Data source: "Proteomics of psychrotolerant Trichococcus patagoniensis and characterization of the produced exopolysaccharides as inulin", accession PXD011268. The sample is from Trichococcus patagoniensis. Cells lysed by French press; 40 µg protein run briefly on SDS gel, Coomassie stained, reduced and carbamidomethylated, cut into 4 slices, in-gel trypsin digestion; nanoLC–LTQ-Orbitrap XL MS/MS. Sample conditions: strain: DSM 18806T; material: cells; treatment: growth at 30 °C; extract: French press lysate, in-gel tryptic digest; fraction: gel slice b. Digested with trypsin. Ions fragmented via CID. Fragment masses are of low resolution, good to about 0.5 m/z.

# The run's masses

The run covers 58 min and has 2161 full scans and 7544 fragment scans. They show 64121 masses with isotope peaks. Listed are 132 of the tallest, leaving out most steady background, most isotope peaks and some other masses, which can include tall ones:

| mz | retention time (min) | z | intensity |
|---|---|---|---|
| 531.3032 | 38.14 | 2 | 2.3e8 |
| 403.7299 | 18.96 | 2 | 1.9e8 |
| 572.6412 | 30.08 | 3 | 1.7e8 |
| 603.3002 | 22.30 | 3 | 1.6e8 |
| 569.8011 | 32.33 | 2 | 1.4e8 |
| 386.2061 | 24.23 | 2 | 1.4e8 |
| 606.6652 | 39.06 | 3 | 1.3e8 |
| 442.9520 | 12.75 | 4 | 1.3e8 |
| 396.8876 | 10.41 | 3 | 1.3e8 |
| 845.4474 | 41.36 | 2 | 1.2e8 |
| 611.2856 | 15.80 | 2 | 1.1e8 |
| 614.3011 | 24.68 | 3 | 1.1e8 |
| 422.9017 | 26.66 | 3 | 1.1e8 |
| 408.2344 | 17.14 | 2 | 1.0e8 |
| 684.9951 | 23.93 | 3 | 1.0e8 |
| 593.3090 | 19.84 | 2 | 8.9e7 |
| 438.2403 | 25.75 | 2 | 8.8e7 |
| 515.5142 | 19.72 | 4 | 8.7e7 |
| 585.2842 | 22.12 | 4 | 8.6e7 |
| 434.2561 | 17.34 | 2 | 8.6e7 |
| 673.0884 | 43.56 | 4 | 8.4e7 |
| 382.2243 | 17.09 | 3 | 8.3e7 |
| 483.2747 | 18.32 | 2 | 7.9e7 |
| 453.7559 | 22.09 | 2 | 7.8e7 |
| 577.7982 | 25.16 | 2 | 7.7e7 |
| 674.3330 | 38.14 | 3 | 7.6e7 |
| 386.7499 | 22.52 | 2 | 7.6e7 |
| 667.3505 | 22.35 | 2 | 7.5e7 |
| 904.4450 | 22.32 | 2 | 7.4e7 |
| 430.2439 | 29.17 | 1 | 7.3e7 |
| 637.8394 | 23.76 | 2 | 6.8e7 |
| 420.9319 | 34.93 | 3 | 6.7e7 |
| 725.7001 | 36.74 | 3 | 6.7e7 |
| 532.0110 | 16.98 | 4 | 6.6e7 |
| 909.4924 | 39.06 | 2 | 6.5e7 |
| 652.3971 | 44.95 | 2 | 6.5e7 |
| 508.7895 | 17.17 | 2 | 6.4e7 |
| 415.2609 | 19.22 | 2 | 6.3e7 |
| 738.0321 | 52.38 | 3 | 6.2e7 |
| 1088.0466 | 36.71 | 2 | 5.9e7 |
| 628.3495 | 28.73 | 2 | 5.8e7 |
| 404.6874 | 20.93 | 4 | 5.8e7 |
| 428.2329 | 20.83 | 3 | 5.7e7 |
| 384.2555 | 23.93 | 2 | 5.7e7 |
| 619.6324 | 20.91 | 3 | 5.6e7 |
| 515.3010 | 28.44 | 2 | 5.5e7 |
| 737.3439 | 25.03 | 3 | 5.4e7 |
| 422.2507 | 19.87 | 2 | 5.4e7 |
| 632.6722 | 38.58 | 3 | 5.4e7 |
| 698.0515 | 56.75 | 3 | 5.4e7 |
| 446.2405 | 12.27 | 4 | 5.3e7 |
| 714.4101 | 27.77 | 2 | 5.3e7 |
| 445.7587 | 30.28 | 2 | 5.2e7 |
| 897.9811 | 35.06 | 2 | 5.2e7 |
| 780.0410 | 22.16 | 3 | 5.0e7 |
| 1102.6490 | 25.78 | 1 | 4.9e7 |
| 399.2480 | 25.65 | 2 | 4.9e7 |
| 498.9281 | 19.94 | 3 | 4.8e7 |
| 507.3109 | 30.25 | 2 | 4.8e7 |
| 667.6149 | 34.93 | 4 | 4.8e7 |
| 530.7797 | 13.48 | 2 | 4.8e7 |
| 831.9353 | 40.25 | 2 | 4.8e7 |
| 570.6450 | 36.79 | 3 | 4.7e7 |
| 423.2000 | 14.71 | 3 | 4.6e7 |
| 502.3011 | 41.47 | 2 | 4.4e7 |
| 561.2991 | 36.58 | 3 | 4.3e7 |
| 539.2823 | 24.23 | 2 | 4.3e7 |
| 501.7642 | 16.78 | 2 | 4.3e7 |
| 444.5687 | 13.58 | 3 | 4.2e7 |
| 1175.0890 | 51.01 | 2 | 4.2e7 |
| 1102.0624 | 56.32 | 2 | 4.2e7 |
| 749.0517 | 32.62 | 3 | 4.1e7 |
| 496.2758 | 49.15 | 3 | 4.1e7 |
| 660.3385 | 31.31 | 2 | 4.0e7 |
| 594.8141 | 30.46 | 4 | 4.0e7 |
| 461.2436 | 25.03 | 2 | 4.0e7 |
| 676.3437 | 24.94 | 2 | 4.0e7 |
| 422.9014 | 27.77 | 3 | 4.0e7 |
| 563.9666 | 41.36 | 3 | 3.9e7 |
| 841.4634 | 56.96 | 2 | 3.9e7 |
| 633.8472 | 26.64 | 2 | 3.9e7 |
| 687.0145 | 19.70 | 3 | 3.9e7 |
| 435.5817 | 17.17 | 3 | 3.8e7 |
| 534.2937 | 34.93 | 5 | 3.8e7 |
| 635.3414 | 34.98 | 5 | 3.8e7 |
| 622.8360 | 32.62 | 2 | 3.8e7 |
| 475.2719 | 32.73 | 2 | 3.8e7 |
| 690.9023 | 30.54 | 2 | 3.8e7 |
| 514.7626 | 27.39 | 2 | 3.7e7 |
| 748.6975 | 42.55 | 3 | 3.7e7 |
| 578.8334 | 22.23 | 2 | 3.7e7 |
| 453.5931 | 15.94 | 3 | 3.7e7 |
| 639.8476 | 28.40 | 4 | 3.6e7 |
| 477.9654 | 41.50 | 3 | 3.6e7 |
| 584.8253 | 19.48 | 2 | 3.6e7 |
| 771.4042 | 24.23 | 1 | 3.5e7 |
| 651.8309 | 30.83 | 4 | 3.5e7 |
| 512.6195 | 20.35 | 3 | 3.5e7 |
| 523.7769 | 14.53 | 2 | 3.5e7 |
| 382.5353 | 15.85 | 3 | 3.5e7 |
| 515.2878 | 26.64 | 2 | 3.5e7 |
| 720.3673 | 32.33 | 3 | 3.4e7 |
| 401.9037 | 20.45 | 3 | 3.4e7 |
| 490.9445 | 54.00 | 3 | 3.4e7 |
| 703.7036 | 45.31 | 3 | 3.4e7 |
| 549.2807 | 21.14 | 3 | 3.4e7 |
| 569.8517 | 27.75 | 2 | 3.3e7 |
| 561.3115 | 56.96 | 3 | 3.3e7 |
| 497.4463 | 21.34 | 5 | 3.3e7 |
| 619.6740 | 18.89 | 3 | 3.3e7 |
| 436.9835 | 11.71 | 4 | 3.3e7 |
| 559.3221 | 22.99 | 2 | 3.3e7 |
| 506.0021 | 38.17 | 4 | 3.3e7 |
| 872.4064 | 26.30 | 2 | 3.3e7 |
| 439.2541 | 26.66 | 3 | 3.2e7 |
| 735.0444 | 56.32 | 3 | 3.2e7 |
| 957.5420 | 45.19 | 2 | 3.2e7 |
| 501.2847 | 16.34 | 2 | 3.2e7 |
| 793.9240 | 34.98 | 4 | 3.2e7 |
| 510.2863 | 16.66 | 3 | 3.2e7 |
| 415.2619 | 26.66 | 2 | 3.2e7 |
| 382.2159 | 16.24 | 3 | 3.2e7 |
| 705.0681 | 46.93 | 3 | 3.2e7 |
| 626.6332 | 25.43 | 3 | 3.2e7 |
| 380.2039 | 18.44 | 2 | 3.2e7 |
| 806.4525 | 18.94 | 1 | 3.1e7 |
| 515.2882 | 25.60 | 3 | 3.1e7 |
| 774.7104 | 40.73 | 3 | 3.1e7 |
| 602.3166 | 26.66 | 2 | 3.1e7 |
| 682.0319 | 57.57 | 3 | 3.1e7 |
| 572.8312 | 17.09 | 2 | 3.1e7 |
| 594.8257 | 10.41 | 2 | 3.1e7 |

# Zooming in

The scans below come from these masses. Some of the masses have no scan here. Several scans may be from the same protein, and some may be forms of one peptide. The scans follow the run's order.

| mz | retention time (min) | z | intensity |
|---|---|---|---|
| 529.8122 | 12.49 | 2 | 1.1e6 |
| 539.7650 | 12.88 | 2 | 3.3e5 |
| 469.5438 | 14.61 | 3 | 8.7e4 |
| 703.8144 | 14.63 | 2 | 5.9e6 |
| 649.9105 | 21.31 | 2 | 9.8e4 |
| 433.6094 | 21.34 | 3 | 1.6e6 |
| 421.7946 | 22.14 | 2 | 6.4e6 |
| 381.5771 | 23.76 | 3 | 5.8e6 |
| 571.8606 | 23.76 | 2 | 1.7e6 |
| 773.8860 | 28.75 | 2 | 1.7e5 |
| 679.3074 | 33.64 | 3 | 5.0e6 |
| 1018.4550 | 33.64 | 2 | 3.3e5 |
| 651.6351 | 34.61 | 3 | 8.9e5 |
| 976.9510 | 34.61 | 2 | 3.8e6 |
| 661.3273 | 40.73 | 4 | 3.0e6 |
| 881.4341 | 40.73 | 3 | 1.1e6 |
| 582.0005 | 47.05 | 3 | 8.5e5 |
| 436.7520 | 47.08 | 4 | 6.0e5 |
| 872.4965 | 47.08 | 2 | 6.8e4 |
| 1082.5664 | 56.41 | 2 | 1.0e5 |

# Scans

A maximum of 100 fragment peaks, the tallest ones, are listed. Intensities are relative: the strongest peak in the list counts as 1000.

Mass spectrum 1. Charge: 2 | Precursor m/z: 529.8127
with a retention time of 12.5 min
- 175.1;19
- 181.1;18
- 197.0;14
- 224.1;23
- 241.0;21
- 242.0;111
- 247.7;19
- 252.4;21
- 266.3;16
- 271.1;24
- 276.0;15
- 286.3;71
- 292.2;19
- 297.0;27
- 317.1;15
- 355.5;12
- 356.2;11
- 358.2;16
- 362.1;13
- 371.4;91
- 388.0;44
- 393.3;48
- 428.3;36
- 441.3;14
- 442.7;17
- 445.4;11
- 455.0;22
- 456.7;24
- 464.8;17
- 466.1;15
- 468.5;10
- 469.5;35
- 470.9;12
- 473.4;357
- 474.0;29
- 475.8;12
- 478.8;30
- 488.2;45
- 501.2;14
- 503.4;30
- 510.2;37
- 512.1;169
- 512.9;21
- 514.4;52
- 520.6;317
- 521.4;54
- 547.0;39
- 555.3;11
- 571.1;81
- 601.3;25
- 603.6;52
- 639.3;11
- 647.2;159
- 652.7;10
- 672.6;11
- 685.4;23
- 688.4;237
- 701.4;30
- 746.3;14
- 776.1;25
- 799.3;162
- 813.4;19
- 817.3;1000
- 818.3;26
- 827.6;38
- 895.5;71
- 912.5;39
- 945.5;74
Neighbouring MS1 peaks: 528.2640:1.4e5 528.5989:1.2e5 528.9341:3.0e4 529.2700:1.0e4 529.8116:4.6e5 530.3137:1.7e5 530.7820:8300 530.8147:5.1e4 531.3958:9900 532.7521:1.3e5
Peak assignments: 488.2 is y(4) | 601.3 is y(5) | 688.4 is y(6) | 817.3 is y(7) | 945.5 is y(8) | 473.4 is y(8)++ | 242.0 is b(2) | 371.4 is b(3) | 571.1 is b(5) | 685.4 is b(6) | 912.5 is b(8) | 799.3 is y(7)-H2O | 224.1 is b(2)-H2O | 895.5 is b(8)-NH3 | 520.6 is precursor-H2O++ | 818.3 is y(7) iso1
ID: IKESLNQVK
Confidence: firm

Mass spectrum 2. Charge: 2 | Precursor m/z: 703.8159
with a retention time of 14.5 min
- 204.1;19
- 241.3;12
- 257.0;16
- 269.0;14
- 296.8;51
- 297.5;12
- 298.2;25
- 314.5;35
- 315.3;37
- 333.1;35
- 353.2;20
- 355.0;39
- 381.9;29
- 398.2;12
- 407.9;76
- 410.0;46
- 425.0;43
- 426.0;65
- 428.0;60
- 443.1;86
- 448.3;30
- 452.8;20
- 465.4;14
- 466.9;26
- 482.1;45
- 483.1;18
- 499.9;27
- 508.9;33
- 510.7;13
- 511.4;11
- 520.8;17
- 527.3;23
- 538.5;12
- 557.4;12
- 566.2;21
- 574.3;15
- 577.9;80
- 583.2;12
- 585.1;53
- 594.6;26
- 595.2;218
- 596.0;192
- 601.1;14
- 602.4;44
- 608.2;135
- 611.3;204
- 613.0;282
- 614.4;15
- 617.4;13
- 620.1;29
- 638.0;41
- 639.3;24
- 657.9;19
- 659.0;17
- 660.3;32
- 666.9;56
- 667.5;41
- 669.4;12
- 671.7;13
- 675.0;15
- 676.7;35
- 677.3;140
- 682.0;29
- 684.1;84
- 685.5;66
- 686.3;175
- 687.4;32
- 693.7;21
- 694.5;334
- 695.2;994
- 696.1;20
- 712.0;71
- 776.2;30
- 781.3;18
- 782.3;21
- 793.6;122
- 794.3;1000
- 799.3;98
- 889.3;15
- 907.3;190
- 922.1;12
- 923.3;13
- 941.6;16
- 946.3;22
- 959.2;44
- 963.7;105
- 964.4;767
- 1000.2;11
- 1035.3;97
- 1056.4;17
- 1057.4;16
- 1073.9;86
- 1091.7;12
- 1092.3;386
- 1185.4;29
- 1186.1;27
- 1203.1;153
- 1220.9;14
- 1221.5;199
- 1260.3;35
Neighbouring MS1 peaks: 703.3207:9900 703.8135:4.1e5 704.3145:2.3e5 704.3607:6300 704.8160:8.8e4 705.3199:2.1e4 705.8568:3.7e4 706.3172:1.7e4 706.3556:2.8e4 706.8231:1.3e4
Peak assignments: 333.1 is y(3) | 608.2 is y(5) | 794.3 is y(7) | 907.3 is y(8) | 964.4 is y(9) | 1035.3 is y(10) | 1092.3 is y(11) | 1221.5 is y(12) | 611.3 is y(12)++ | 443.1 is b(5) | 613.0 is b(7) | 799.3 is b(9) | 959.2 is b(10) | 1260.3 is b(13) | 677.3 is y(6)-H2O | 776.2 is y(7)-H2O | 946.3 is y(9)-H2O | 298.2 is b(3)-NH3 | 355.0 is b(4)-NH3 | 425.0 is b(5)-H2O | 426.0 is b(5)-NH3 | 482.1 is b(6)-H2O | 595.2 is b(7)-H2O | 782.3 is b(9)-NH3 | 1185.4 is b(12)-H2O | 694.5 is precursor-H2O++
ID: GQEGAGIVSC[+57.0215]DEGK
Confidence: firm

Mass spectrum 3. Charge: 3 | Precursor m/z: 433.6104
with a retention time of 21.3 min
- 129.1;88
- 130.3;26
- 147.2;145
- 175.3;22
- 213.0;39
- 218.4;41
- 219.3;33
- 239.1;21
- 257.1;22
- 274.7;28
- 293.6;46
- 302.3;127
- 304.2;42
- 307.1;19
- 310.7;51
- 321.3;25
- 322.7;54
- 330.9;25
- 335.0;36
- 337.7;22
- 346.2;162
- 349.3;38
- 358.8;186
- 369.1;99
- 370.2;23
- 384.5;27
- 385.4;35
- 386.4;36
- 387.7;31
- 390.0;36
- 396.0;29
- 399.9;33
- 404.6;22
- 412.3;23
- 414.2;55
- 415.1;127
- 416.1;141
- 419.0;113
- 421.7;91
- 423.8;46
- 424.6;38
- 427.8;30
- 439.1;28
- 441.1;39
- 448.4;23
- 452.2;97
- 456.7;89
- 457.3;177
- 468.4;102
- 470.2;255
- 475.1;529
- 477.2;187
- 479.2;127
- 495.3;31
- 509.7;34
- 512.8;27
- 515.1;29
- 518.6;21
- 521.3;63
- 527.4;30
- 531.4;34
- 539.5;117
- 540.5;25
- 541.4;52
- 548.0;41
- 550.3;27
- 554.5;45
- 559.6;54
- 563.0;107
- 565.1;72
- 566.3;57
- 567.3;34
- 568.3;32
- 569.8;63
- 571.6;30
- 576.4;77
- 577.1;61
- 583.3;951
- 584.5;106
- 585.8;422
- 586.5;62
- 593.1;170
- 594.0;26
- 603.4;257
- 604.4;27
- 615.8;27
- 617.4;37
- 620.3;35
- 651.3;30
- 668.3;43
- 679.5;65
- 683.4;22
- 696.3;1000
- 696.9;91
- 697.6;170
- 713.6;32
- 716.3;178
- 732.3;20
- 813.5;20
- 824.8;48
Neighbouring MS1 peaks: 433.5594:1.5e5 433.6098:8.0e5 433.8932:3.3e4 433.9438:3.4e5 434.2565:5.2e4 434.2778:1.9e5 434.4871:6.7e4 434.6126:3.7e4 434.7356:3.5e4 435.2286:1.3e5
Peak assignments: 147.2 is y(1) | 346.2 is y(4) | 475.1 is y(5) | 603.4 is y(6) | 302.3 is y(6)++ | 716.3 is y(7) | 358.8 is y(7)++ | 415.1 is y(8)++ | 369.1 is b(3) | 470.2 is b(4) | 583.3 is b(5) | 696.3 is b(6) | 477.2 is b(8)++ | 456.7 is y(9)-H2O++ | 452.2 is b(4)-H2O | 468.4 is b(8)-H2O++ | 129.1 is a(1) or y(1)-H2O | 370.2 is b(3) iso1 | 604.4 is y(6) iso1
ID: RIVTLLKEAGAK
Confidence: firm

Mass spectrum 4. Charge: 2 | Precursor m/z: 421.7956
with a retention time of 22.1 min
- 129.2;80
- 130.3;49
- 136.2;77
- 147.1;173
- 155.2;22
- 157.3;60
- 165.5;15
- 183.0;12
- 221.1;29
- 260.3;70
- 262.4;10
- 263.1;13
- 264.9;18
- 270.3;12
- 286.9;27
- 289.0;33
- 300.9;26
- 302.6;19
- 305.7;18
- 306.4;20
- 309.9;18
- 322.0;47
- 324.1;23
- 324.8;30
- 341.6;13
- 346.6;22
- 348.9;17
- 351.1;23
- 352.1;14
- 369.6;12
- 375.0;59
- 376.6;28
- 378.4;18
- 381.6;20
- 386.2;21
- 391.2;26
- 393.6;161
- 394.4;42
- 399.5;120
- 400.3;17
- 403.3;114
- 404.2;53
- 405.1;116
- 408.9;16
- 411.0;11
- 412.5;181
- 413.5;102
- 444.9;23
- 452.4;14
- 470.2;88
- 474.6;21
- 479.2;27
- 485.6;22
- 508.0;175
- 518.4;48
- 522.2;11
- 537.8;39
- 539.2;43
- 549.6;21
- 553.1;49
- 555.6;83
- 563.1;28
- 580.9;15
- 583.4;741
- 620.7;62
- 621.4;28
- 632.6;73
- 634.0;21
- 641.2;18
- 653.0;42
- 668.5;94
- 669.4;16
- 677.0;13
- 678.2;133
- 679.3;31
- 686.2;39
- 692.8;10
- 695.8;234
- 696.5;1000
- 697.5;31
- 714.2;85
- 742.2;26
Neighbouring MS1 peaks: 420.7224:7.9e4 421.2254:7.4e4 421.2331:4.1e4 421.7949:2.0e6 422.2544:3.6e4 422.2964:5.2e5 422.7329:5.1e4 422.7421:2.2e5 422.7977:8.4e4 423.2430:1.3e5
Against scan 3, the neutral mass is about 456.23 Da lighter. The peaks in common include scan 3's b(4), b(5), b(6) and y(1).
Peak assignments: 147.1 is y(1) | 470.2 is b(4) | 583.4 is b(5) | 696.5 is b(6) | 668.5 is y(6)-H2O or a(6) | 697.5 is b(6) iso1
ID: RIVTLLK
Confidence: firm

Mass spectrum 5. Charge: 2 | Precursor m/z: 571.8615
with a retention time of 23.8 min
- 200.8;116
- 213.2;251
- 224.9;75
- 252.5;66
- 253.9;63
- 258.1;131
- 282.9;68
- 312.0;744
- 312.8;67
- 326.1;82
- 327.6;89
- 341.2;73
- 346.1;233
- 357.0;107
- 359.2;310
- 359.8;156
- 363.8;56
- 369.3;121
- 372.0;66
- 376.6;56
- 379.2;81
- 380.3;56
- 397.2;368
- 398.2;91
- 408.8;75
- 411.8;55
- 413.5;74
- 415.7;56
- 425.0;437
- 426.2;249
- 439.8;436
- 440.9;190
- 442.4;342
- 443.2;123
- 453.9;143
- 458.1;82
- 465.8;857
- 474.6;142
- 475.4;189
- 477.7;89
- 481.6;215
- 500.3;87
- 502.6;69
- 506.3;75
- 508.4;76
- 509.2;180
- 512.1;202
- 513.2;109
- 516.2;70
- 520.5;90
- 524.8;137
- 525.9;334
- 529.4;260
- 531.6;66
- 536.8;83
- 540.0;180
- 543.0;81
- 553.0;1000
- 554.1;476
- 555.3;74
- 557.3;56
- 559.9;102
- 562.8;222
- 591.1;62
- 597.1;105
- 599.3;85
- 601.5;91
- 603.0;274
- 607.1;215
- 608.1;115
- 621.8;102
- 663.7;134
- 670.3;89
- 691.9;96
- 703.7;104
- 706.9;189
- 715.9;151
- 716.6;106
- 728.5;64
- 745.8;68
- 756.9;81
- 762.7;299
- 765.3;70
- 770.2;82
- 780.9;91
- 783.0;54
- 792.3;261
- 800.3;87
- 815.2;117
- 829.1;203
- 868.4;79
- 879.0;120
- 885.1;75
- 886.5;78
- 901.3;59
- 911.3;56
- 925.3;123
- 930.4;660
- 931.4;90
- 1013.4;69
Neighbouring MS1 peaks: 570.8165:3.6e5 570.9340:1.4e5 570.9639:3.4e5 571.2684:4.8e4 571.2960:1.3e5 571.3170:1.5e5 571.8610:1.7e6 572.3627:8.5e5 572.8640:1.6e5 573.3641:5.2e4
Compared with scan 3, the neutral mass is about 156.10 Da lighter. Recurring here: that scan's y(4) and y(7)++. Shifted by that mass: scan 3's b(3) to 213.2 (b(2) here).
Peak assignments: 346.1 is y(4) | 359.2 is y(7)++ | 930.4 is y(9) | 465.8 is y(9)++ | 213.2 is b(2) | 868.4 is b(8) | 925.3 is b(9) | 258.1 is y(3)-NH3 | 562.8 is precursor-H2O++ | 931.4 is y(9) iso1
ID: IVTLLKEAGAK
Confidence: firm

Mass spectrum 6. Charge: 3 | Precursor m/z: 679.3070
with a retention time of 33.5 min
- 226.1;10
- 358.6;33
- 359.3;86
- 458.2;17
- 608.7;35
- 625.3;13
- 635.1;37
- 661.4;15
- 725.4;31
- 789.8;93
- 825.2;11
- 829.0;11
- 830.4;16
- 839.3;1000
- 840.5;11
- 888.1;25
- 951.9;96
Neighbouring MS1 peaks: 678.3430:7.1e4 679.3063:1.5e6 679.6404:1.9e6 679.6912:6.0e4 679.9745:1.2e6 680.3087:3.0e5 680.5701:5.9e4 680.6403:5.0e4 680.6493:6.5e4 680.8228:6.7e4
Peak assignments: 359.3 is y(3) | 458.2 is y(4) | 725.4 is b(12)++ | 789.8 is b(13)++ | 839.3 is b(14)++ | 888.1 is b(15)++ | 951.9 is b(16)++ | 635.1 is b(16)+++
ID: AGSYHFEWDKEVEVPQD
Confidence: good

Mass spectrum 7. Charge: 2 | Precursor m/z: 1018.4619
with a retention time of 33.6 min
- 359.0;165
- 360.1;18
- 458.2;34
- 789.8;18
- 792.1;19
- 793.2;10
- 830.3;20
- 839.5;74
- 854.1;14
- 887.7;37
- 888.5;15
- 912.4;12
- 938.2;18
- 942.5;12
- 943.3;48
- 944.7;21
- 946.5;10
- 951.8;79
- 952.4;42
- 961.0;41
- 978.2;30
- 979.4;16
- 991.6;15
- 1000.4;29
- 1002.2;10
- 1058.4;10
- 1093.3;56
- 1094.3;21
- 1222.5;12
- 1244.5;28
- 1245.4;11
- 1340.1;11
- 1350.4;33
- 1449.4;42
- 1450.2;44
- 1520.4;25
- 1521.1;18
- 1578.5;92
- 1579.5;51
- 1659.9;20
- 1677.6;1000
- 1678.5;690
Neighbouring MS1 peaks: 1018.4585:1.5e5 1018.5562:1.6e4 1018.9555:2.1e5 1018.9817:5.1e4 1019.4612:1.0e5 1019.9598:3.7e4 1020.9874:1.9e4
Same neutral mass as scan 6, at another charge and at about the same time. The peaks in common include scan 6's b(14)++, b(15)++, b(16)++, y(3) and y(4).
Peak assignments: 359.0 is y(3) | 458.2 is y(4) | 943.3 is y(8) | 1244.5 is y(10) | 792.1 is b(7) | 978.2 is b(8) | 1093.3 is b(9) | 1350.4 is b(11) | 1449.4 is b(12) | 1578.5 is b(13) | 1677.6 is b(14) | 839.5 is b(14)++ | 887.7 is b(15)++ | 951.8 is b(16)++ | 360.1 is y(3) iso1 | 793.2 is b(7) iso1 | 979.4 is b(8) iso1 | 1094.3 is b(9) iso1 | 1245.4 is y(10) iso1 | 1579.5 is b(13) iso1 | 1678.5 is b(14) iso1
ID: AGSYHFEWDKEVEVPQD
Confidence: firm

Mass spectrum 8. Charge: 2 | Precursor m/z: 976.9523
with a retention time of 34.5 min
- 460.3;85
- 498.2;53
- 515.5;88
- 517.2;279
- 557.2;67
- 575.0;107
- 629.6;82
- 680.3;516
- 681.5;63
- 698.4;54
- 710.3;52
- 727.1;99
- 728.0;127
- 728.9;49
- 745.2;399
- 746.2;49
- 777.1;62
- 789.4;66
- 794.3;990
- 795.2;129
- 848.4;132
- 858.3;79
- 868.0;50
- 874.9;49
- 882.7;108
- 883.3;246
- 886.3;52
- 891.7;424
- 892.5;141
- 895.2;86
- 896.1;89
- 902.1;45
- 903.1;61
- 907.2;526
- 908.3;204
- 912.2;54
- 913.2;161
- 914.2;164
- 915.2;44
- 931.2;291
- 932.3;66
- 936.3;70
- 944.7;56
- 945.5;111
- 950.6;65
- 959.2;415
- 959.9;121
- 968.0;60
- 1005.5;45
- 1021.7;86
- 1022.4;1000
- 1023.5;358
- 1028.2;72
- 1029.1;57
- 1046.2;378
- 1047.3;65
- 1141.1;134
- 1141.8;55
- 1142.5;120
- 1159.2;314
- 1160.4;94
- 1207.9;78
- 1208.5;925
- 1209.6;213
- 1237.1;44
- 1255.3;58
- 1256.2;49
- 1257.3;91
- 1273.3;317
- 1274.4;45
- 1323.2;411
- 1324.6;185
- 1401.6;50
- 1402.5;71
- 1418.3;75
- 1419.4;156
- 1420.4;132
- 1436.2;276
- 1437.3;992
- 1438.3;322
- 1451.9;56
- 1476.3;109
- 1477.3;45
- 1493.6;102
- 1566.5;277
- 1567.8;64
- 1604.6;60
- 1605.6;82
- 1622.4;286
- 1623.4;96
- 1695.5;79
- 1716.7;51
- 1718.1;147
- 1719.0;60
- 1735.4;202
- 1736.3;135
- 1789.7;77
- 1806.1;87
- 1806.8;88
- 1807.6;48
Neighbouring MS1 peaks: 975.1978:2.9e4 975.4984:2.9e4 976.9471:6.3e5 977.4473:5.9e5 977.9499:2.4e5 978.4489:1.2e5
Peak assignments: 460.3 is y(4) | 517.2 is y(5) | 680.3 is y(6) | 794.3 is y(7) | 907.2 is y(8) | 1022.4 is y(9) | 1208.5 is y(10) | 1323.2 is y(11) | 1437.3 is y(12) | 1566.5 is y(13) | 1695.5 is y(14) | 848.4 is y(14)++ | 891.7 is y(15)++ | 745.2 is b(7) | 931.2 is b(8) | 1046.2 is b(9) | 1159.2 is b(10) | 1273.3 is b(11) | 1436.2 is b(12) | 1493.6 is b(13) | 1622.4 is b(14) | 1735.4 is b(15) | 1806.8 is b(16) | 498.2 is b(5)-H2O | 727.1 is b(7)-H2O | 728.0 is b(7)-NH3 | 913.2 is b(8)-H2O | 914.2 is b(8)-NH3 | 1028.2 is b(9)-H2O | 1255.3 is b(11)-H2O | 1418.3 is b(12)-H2O | 1476.3 is b(13)-NH3 | 1604.6 is b(14)-H2O | 1789.7 is b(16)-NH3 | 903.1 is a(8) | 1419.4 is b(12)-NH3 or y(12)-H2O | 968.0 is precursor-H2O++ | 728.9 is b(7)-NH3 iso1 | 746.2 is b(7) iso1 | 795.2 is y(7) iso1 | 908.3 is y(8) iso1 | 915.2 is b(8)-NH3 iso1 | 932.3 is b(8) iso1 | 1023.5 is y(9) iso1 | 1047.3 is b(9) iso1 | 1160.4 is b(10) iso1 | 1209.6 is y(10) iso1 | 1274.4 is b(11) iso1 | 1438.3 is y(12) iso1 | 1477.3 is b(13)-NH3 iso1 | 1623.4 is b(14) iso1 | 1736.3 is b(15) iso1
ID: VASEENDWDLNYGEIAK
Confidence: firm

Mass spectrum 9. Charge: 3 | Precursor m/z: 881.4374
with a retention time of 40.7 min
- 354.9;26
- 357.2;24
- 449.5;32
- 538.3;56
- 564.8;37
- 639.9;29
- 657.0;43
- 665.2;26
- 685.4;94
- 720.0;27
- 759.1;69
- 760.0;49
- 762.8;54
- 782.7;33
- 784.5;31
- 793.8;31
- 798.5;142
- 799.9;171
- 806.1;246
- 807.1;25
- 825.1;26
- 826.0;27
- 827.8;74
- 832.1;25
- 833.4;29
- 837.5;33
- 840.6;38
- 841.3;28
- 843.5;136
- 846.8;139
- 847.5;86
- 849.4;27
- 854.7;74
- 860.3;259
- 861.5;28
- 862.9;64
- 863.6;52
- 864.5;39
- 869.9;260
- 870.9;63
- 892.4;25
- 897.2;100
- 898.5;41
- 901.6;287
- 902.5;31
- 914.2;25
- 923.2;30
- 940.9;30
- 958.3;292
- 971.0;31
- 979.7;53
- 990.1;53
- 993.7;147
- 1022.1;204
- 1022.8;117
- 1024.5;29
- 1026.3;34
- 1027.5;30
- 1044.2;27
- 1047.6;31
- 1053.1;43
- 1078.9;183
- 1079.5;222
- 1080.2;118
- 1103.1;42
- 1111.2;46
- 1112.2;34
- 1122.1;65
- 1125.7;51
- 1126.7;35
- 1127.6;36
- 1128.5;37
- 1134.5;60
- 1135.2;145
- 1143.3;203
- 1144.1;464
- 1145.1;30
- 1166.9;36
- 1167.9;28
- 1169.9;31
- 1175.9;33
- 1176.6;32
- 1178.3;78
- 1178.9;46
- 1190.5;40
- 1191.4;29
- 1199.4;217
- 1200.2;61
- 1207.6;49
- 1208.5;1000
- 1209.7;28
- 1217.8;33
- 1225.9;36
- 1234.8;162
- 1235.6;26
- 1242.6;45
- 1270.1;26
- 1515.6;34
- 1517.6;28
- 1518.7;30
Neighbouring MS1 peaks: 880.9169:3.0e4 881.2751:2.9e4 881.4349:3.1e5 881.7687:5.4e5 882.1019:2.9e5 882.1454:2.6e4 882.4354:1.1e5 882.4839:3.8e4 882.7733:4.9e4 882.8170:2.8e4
Peak assignments: 538.3 is y(4) | 685.4 is y(5) | 798.5 is y(6) | 897.2 is y(7) | 1127.6 is y(9) | 1242.6 is y(10) | 827.8 is y(14)++ | 901.6 is y(15)++ | 958.3 is y(16)++ | 993.7 is y(17)++ | 1022.1 is y(18)++ | 1079.5 is y(19)++ | 1143.3 is y(20)++ | 1208.5 is y(21)++ | 806.1 is y(21)+++ | 843.5 is y(22)+++ | 357.2 is b(3) | 841.3 is b(8) | 1125.7 is b(10) | 1515.6 is b(14) | 1053.1 is b(19)++ | 1234.8 is b(22)++ | 799.9 is b(15)-H2O++ or y(21)-H2O+++ | 1199.4 is y(21)-H2O++ or y(21)-NH3++ | 1126.7 is b(10) iso1
ID: NLEENGAIFHSTSDTEVLM[+15.9949]HLIR
Confidence: firm

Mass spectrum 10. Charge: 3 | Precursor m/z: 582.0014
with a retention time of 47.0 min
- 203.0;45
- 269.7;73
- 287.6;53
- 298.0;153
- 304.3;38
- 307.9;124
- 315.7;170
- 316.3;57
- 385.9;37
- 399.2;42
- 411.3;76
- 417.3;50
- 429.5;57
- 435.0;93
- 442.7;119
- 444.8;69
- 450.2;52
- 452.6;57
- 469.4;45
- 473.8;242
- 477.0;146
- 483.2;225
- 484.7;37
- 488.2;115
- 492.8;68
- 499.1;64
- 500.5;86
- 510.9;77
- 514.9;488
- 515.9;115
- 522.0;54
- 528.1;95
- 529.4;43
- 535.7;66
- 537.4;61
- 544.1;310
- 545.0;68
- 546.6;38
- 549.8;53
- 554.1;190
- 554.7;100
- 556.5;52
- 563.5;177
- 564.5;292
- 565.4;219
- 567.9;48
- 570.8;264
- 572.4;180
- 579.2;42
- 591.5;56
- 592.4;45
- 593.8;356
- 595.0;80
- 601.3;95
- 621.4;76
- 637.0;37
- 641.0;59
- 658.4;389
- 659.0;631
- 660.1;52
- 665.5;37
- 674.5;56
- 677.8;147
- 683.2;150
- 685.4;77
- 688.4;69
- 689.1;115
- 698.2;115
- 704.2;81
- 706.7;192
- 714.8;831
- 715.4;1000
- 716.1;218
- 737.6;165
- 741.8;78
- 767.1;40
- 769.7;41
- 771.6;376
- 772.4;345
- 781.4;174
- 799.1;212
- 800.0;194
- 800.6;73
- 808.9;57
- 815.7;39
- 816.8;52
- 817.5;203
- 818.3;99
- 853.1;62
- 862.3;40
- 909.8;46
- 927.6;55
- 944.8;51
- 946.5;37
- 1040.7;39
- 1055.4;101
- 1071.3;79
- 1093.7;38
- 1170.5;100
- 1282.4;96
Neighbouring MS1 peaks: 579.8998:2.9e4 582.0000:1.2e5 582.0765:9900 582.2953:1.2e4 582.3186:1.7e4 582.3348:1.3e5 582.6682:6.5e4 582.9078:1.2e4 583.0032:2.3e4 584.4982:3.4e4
Peak assignments: 488.2 is y(4) | 601.3 is y(5) | 593.8 is y(10)++ | 658.4 is y(11)++ | 715.4 is y(12)++ | 477.0 is y(12)+++ | 771.6 is y(13)++ | 514.9 is y(13)+++ | 203.0 is b(2) | 572.4 is b(10)++ | 315.7 is b(3) or y(8)+++ | 799.1 is b(7) or b(14)++
ID: DSLIEKIKESLNQVK
Confidence: firm

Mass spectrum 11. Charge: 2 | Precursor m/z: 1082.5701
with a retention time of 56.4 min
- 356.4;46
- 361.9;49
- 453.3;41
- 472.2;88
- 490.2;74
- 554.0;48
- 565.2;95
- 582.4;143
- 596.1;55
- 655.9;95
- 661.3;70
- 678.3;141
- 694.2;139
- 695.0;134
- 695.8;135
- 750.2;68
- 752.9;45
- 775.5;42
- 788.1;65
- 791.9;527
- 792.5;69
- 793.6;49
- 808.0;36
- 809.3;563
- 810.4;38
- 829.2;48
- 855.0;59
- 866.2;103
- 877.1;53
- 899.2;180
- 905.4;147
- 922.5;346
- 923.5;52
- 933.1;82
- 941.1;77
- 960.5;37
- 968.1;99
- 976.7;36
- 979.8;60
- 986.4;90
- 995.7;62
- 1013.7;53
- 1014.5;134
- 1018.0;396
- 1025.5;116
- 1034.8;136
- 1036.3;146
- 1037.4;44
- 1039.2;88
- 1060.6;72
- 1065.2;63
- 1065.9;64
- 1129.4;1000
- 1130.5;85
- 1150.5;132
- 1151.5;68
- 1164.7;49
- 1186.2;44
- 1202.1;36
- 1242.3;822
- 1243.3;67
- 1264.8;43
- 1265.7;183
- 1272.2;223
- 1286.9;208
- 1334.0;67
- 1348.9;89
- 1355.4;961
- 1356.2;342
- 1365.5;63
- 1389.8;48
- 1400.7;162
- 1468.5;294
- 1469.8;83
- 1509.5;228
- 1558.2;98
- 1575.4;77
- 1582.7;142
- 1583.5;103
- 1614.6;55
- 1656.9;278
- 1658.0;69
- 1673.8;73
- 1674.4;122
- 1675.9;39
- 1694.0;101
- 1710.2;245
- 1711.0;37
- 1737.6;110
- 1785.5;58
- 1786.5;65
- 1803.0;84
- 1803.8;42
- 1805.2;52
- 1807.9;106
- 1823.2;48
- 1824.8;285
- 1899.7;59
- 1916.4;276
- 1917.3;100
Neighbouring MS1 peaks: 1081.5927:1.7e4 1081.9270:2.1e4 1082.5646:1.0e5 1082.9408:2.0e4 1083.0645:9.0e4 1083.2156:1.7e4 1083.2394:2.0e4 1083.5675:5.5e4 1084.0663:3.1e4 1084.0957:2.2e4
Peak assignments: 490.2 is y(4) | 899.2 is y(7) | 1014.5 is y(8) | 1129.4 is y(9) | 1242.3 is y(10) | 1355.4 is y(11) | 1468.5 is y(12) | 1582.7 is y(13) | 791.9 is y(13)++ | 1025.5 is y(17)++ | 582.4 is b(5) | 809.3 is b(7) | 922.5 is b(8) | 1150.5 is b(10) | 1265.7 is b(11) | 1803.8 is b(15) | 472.2 is y(4)-H2O | 968.1 is y(16)-H2O++ | 905.4 is b(8)-NH3 | 1656.9 is b(14)-H2O | 565.2 is b(5)-NH3 or y(9)++ | 678.3 is b(6)-H2O or y(11)++ | 810.4 is b(7) iso1 | 923.5 is b(8) iso1 | 1130.5 is y(9) iso1 | 1151.5 is b(10) iso1 | 1243.3 is y(10) iso1 | 1658.0 is b(14)-H2O iso1
ID: NPELQNLLLDDYFVEITK
Confidence: firm

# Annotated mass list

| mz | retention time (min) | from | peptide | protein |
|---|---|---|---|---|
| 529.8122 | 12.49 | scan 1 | IKESLNQVK | purF |
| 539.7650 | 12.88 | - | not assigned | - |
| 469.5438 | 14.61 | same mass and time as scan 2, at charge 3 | GQEGAGIVSC[+57.0215]DEGK | purF |
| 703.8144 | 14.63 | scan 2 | GQEGAGIVSC[+57.0215]DEGK | purF |
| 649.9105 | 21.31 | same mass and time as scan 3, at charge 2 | RIVTLLKEAGAK | purF |
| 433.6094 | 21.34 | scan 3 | RIVTLLKEAGAK | purF |
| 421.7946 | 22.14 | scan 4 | RIVTLLK | purF |
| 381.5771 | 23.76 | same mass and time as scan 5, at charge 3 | IVTLLKEAGAK | purF |
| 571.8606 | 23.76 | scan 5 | IVTLLKEAGAK | purF |
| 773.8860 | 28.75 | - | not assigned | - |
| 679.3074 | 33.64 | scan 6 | AGSYHFEWDKEVEVPQD | 6-phosphogluconate dehydrogenase, decarboxylating (A0A2T5ILF1) |
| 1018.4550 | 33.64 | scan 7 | AGSYHFEWDKEVEVPQD | 6-phosphogluconate dehydrogenase, decarboxylating (A0A2T5ILF1) |
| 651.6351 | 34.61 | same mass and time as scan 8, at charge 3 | VASEENDWDLNYGEIAK | 6-phosphogluconate dehydrogenase, decarboxylating (A0A2T5ILF1) |
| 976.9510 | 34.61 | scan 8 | VASEENDWDLNYGEIAK | 6-phosphogluconate dehydrogenase, decarboxylating (A0A2T5ILF1) |
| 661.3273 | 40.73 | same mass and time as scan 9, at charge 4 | NLEENGAIFHSTSDTEVLM[+15.9949]HLIR | purF |
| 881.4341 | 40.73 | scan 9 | NLEENGAIFHSTSDTEVLM[+15.9949]HLIR | purF |
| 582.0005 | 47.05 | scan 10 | DSLIEKIKESLNQVK | purF |
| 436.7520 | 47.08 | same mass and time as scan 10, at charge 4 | DSLIEKIKESLNQVK | purF |
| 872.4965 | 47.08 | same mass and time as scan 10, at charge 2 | DSLIEKIKESLNQVK | purF |
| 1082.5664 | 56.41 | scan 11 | NPELQNLLLDDYFVEITK | 6-phosphogluconate dehydrogenase, decarboxylating (A0A2T5ILF1) |

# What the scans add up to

- Scans 1, 2, 3, 4, 5, 9 and 10: 7 peptides of Amidophosphoribosyltransferase (purF, A0A2T5IIH2). These scans cover residues 38-51, 125-147, 152-166 and 369-380 of its 486 residues.
- Scans 6, 7, 8 and 11: 3 peptides of 6-phosphogluconate dehydrogenase, decarboxylating (C8U37_10721, A0A2T5ILF1). These scans cover residues 345-361, 384-401 and 462-478 of its 478 residues.